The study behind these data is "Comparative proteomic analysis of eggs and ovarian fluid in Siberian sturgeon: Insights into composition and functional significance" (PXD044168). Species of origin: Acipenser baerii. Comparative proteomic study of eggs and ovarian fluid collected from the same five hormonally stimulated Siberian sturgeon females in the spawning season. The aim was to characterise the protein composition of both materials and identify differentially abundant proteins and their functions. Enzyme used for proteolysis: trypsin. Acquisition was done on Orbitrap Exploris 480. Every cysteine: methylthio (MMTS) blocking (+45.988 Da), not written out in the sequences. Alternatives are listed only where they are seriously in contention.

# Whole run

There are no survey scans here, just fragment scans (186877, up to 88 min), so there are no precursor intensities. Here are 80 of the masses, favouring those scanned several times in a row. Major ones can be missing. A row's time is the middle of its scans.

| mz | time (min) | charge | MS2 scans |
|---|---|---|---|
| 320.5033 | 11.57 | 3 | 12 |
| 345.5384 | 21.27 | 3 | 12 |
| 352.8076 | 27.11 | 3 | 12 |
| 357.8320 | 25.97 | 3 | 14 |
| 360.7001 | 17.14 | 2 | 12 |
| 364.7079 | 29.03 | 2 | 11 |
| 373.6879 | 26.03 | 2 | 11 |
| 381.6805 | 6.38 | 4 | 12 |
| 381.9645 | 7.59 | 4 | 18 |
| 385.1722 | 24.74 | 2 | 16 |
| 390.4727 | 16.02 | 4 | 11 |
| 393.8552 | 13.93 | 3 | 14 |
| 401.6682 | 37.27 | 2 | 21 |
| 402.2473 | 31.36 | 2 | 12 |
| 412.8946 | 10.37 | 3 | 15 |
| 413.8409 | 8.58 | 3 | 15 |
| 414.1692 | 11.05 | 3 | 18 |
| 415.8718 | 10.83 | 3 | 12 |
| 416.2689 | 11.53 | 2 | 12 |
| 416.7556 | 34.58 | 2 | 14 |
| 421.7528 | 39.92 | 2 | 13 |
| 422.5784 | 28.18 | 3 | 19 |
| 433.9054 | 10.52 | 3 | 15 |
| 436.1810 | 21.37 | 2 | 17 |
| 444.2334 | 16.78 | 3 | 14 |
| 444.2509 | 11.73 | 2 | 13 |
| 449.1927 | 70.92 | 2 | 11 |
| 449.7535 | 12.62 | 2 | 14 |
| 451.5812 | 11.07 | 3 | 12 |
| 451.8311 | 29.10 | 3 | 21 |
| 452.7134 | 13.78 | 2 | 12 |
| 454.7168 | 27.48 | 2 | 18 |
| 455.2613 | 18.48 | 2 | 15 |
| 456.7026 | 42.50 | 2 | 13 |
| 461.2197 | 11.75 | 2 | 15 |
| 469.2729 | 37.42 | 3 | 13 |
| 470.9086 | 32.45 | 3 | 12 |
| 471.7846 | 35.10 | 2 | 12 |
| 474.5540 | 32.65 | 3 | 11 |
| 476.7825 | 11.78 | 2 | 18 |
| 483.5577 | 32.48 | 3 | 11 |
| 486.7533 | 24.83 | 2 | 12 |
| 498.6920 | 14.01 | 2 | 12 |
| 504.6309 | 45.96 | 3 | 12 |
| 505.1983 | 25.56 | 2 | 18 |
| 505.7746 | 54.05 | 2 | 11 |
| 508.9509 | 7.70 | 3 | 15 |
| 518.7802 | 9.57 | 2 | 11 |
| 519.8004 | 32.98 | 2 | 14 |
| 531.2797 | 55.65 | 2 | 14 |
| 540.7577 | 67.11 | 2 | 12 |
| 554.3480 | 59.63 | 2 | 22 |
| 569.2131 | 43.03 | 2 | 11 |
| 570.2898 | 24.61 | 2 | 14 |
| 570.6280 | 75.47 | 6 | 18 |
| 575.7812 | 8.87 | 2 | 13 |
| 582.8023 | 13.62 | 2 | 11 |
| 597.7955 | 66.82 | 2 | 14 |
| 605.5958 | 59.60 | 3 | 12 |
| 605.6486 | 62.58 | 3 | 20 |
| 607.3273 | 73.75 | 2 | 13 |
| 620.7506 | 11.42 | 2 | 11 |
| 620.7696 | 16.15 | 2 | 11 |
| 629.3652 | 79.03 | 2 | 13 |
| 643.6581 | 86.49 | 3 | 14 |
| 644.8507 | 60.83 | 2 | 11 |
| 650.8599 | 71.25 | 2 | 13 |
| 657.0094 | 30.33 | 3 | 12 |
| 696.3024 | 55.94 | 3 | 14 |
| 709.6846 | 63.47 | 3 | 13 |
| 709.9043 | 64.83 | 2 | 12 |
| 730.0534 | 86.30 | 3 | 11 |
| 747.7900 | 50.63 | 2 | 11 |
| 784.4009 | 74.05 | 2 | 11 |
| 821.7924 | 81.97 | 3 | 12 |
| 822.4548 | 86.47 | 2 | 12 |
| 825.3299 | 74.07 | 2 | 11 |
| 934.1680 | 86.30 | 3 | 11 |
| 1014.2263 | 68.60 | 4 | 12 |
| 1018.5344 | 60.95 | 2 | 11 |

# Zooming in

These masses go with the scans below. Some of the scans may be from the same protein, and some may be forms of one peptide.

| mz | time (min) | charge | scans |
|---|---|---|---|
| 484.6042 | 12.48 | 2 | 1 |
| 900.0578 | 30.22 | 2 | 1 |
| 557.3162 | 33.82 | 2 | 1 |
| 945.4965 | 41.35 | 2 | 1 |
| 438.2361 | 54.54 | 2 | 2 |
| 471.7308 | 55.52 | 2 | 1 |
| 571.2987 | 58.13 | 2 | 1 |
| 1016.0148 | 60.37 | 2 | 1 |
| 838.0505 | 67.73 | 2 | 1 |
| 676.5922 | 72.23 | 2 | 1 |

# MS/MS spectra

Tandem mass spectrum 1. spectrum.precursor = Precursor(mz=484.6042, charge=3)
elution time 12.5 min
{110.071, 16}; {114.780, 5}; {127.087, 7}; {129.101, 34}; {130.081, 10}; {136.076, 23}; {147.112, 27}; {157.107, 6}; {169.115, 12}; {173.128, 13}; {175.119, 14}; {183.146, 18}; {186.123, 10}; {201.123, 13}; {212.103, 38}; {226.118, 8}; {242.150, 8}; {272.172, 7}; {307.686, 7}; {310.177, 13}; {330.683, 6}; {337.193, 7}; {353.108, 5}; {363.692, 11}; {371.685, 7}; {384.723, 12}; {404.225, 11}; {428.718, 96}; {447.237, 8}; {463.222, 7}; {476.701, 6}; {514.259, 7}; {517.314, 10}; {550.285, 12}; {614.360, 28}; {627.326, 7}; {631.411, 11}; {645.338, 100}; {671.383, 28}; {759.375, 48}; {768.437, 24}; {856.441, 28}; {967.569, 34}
Proposed peptides: {"GKEQAVAPGPITQR": "secure"}
Source protein: Protein CDV3-like (EOD39_2535, A0A444U0A7, Acipenser ruthenus)
Interpreted peaks:
157.107 y1-18
175.119 y1
186.123 b2
307.686 y5^2
384.723 y7^2
404.225 y3
514.259 b5
517.314 y4
614.360 y5
671.383 y6
768.437 y7

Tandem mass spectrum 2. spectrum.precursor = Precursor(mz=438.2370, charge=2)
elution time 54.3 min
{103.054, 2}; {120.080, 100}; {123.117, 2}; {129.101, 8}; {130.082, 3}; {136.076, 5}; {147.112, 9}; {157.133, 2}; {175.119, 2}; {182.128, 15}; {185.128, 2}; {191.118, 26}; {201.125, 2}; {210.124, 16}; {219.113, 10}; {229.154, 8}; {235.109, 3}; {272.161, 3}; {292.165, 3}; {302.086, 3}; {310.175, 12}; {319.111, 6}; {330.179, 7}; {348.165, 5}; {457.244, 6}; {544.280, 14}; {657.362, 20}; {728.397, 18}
Proposed peptides: {"FALSFYK": "secure"}
Source protein: Antithrombin-III (EOD39_11455, A0A444UNQ6, Acipenser ruthenus)
Interpreted peaks:
120.080 imm(F)
129.101 y1-18
136.076 imm(Y)
147.112 y1
157.133 AL-28 internal
185.128 AL internal
191.118 a2
201.125 LS internal
219.113 b2
235.109 SF internal
272.161 ALS internal
292.165 y2-18
310.175 y2
457.244 y3
544.280 y4
657.362 y5
728.397 y6

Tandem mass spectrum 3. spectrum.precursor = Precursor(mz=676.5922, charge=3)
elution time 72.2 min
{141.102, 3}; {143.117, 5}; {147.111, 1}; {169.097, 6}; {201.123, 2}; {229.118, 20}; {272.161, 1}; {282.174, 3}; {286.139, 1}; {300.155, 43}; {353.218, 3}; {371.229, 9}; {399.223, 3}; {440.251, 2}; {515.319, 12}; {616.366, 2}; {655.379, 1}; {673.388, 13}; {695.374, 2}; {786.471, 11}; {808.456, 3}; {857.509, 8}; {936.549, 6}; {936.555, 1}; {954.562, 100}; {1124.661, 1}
Proposed peptides: unassigned

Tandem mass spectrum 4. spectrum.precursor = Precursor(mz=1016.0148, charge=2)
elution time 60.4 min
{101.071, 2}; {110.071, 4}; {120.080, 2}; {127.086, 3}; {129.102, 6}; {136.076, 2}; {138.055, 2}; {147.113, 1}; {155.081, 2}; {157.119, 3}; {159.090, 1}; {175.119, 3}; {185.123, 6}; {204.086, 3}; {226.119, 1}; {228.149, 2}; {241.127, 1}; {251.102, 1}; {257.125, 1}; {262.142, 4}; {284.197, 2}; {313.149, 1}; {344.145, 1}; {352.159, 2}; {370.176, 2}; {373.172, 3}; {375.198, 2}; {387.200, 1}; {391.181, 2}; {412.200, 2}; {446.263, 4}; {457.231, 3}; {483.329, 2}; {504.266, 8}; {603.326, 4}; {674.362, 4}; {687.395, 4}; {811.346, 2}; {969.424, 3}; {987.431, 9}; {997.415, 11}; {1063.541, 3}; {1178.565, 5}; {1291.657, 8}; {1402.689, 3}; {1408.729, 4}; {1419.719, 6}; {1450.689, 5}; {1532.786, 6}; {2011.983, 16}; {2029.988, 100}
Proposed peptides: {"GPSQQLQLDNQFAVLEDK isolated at M+1": "secure"}
Source protein: Protein CDV3-like (EOD39_2535, A0A444U0A7, Acipenser ruthenus)
Interpreted peaks:
101.071 imm(Q)
120.080 imm(F)
127.086 a2
129.102 y1-18
147.113 y1
155.081 b2
262.142 y2
284.197 AVL internal
313.149 PSQ internal
352.159 b4-18
370.176 b4
373.172 y3-18
391.181 y3
457.231 VLED internal
504.266 y4
603.326 y5
674.362 y6
1063.541 y9
1178.565 y10
1291.657 y11
1402.689 y12-17
1419.719 y12
1532.786 y13

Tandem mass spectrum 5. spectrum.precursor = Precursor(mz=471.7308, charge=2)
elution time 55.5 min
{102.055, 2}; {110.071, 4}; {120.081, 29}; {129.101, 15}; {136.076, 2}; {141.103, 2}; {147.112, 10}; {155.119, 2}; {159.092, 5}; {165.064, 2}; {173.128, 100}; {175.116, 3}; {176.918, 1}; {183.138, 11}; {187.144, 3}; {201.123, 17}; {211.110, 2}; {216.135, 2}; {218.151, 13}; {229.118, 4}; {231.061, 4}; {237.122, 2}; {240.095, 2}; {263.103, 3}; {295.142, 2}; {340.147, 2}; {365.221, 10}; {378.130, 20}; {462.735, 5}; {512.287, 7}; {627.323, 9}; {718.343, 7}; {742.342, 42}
Proposed peptides: {"SLDDFFAK": "secure"}
Source protein: Protein CDV3-like (EOD39_2535, A0A444U0A7, Acipenser ruthenus)
Interpreted peaks:
120.081 imm(F)
129.101 y1-18
147.112 y1
173.128 a2
201.123 b2
218.151 y2
229.118 LD internal
231.061 DD internal
263.103 DF internal
295.142 FF internal
365.221 y3
378.130 DDF internal
462.735 p-18^2
512.287 y4
627.323 y5
742.342 y6

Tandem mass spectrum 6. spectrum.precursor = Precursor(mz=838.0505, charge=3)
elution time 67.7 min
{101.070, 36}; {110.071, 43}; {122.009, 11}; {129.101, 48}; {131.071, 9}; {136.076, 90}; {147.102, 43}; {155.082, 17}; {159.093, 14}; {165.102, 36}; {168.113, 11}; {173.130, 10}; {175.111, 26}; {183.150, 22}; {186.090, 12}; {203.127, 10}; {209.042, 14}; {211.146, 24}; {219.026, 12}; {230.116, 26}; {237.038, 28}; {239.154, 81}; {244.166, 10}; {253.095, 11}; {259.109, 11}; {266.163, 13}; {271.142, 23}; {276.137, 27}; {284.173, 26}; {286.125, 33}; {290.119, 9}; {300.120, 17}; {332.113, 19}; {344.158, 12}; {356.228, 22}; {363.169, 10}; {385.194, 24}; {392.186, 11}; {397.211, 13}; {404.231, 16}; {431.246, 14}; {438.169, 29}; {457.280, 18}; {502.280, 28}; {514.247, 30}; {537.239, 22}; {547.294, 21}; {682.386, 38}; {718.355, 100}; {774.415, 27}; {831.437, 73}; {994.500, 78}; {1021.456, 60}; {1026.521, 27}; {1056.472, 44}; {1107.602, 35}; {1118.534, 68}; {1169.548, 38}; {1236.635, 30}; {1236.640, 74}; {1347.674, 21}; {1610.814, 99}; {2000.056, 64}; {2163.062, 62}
Proposed peptides: {"CSLPGMVEGQQNDLYISEAFHK": "probable"}
Source protein: Antithrombin-III (EOD39_11455, A0A444UNQ6, Acipenser ruthenus)
Interpreted peaks:
101.070 imm(Q)
110.071 imm(H)
122.009 a1
129.101 y1-18
136.076 imm(Y)
209.042 a2
219.026 b2-18
237.038 b2
266.163 y2-18
284.173 y2
286.125 PGM internal
332.113 b3-18
385.194 PGMV internal
392.186 DLY internal
431.246 y3
502.280 y4
718.355 y6
831.437 y7
994.500 y8
1107.602 y9
2163.062 y19

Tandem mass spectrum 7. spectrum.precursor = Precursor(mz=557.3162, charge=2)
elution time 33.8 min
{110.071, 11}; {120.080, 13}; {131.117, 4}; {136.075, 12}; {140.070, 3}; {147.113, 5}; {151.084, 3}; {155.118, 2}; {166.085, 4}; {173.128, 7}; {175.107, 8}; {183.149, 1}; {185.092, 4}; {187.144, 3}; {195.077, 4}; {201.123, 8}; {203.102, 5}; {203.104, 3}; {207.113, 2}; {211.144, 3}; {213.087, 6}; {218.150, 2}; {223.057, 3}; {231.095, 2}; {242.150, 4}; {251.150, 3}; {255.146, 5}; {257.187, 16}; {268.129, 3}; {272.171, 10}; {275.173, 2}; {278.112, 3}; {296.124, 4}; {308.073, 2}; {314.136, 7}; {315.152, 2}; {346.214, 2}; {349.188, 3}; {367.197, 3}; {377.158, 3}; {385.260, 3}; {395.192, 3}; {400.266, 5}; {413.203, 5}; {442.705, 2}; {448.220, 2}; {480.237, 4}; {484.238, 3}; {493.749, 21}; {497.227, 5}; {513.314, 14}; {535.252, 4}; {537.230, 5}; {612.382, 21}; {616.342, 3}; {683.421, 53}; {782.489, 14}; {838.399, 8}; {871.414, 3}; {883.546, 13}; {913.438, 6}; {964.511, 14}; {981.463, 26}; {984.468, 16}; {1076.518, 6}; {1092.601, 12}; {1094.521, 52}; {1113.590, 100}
Proposed peptides: {"ETTVAVQIPR": "secure"}
Source protein: Antithrombin-III (EOD39_11455, A0A444UNQ6, Acipenser ruthenus)
Interpreted peaks:
203.102 a2
213.087 b2-18
231.095 b2
255.146 y2-17
272.171 y2
314.136 b3-18
385.260 y3
413.203 b4-18
484.238 b5-18
513.314 y4
612.382 y5
683.421 y6
782.489 y7
883.546 y8

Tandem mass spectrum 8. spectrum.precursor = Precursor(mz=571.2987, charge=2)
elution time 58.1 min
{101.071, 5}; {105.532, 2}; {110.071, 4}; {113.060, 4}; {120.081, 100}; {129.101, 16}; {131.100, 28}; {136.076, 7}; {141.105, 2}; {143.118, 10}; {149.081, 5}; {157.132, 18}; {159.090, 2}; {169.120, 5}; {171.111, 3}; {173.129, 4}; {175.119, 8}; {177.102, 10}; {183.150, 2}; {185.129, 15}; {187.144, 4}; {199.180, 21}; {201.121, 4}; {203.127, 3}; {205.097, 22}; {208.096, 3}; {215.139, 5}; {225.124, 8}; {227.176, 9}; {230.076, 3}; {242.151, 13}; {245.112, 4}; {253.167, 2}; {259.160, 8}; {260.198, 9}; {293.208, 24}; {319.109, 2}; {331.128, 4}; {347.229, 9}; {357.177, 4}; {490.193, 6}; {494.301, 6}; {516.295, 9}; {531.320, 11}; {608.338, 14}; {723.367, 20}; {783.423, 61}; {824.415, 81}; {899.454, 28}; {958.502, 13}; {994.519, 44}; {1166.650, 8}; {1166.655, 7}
Proposed peptides: {"FGITDNFSLK": "secure"}
Source protein: Antithrombin-III (EOD39_11455, A0A444UNQ6, Acipenser ruthenus)
Interpreted peaks:
120.081 imm(F)
129.101 y1-18
143.118 GI-28 internal
171.111 GI internal
173.129 SL-28 internal
177.102 a2
187.144 IT-28 internal
201.121 SL internal
205.097 b2
215.139 IT internal
230.076 DN internal
260.198 y2
331.128 TDN internal
347.229 y3
494.301 y4
608.338 y5
723.367 y6
824.415 y7
994.519 y9

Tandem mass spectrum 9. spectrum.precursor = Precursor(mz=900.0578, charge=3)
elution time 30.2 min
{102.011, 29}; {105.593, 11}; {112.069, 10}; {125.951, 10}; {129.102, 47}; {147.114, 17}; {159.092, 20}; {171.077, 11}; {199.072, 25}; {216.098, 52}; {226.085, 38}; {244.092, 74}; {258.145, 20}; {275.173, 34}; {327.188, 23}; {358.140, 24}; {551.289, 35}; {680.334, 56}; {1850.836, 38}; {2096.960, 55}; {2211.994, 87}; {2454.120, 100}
Proposed peptides: {"NENQDTQQEKDDEEWKEFEQK isolated at M+1": "probable"}
Source protein: Protein CDV3-like (EOD39_2535, A0A444U0A7, Acipenser ruthenus)
Interpreted peaks:
129.102 y1-18
147.114 y1
159.092 imm(W)
216.098 a2
226.085 b2-18
244.092 b2
258.145 y2-17
275.173 y2
358.140 b3
551.289 y4
680.334 y5
1850.836 y14-17
2096.960 y16
2211.994 y17

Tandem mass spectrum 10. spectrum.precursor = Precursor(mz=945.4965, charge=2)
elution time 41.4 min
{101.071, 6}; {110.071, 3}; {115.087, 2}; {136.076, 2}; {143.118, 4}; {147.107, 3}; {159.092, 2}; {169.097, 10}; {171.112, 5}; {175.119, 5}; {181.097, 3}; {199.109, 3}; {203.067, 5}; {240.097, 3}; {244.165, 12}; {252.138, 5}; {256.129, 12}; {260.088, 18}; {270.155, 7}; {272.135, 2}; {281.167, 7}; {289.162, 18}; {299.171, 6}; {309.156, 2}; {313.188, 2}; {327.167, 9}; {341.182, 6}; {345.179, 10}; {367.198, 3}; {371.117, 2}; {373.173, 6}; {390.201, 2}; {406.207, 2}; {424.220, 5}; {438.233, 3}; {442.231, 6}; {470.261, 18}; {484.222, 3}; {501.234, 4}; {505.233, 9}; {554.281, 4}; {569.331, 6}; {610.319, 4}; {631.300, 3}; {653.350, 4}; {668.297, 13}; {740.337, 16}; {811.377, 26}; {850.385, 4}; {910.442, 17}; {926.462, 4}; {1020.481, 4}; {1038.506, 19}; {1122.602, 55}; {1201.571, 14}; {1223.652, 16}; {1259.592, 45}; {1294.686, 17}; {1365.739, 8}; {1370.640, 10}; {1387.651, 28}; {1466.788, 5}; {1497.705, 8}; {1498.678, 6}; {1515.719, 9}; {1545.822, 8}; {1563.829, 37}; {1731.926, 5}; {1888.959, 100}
Proposed peptides: {"SAPAPTAATPVEVEVPEPK": "secure"}
Source protein: Protein CDV3-like (EOD39_2535, A0A444U0A7, Acipenser ruthenus)
Interpreted peaks:
244.165 y2
256.129 b3
299.171 a4
309.156 b4-18
327.167 b4
341.182 APTA internal
345.179 TAAT internal
367.198 PAPT internal
406.207 b5-18
424.220 b5
438.233 PAPTA internal
442.231 PTAAT internal
470.261 y4
554.281 PVEVE internal
569.331 y5
653.350 PVEVEV internal
1122.602 y10
1223.652 y11
1294.686 y12
1365.739 y13
1466.788 y14
1545.822 y15-18
1563.829 y15
1731.926 y17

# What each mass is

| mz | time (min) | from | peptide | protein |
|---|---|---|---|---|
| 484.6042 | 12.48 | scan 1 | GKEQAVAPGPITQR | Protein CDV3-like (A0A444U0A7) |
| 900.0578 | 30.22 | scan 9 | NENQDTQQEKDDEEWKEFEQK isolated at M+1 | Protein CDV3-like (A0A444U0A7) |
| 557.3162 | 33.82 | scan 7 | ETTVAVQIPR | Antithrombin-III (A0A444UNQ6) |
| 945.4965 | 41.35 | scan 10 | SAPAPTAATPVEVEVPEPK | Protein CDV3-like (A0A444U0A7) |
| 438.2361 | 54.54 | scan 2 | FALSFYK | Antithrombin-III (A0A444UNQ6) |
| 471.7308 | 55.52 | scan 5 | SLDDFFAK | Protein CDV3-like (A0A444U0A7) |
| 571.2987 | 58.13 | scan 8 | FGITDNFSLK | Antithrombin-III (A0A444UNQ6) |
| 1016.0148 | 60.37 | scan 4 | GPSQQLQLDNQFAVLEDK isolated at M+1 | Protein CDV3-like (A0A444U0A7) |
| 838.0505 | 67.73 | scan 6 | CSLPGMVEGQQNDLYISEAFHK | Antithrombin-III (A0A444UNQ6) |
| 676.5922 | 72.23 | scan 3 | unknown | - |

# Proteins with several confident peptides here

- Scans 1, 4, 5, 9 and 10: 5 peptides of Protein CDV3-like (EOD39_2535, A0A444U0A7, Acipenser ruthenus). These scans cover residues 12-19, 27-40, 52-72, 123-141 and 212-229 of its 229 residues.
- Scans 2, 6, 7 and 8: 4 peptides of Antithrombin-III (EOD39_11455, A0A444UNQ6, Acipenser ruthenus). These scans cover residues 1137-1143, 1393-1412 and 1429-1450 of its 1514 residues.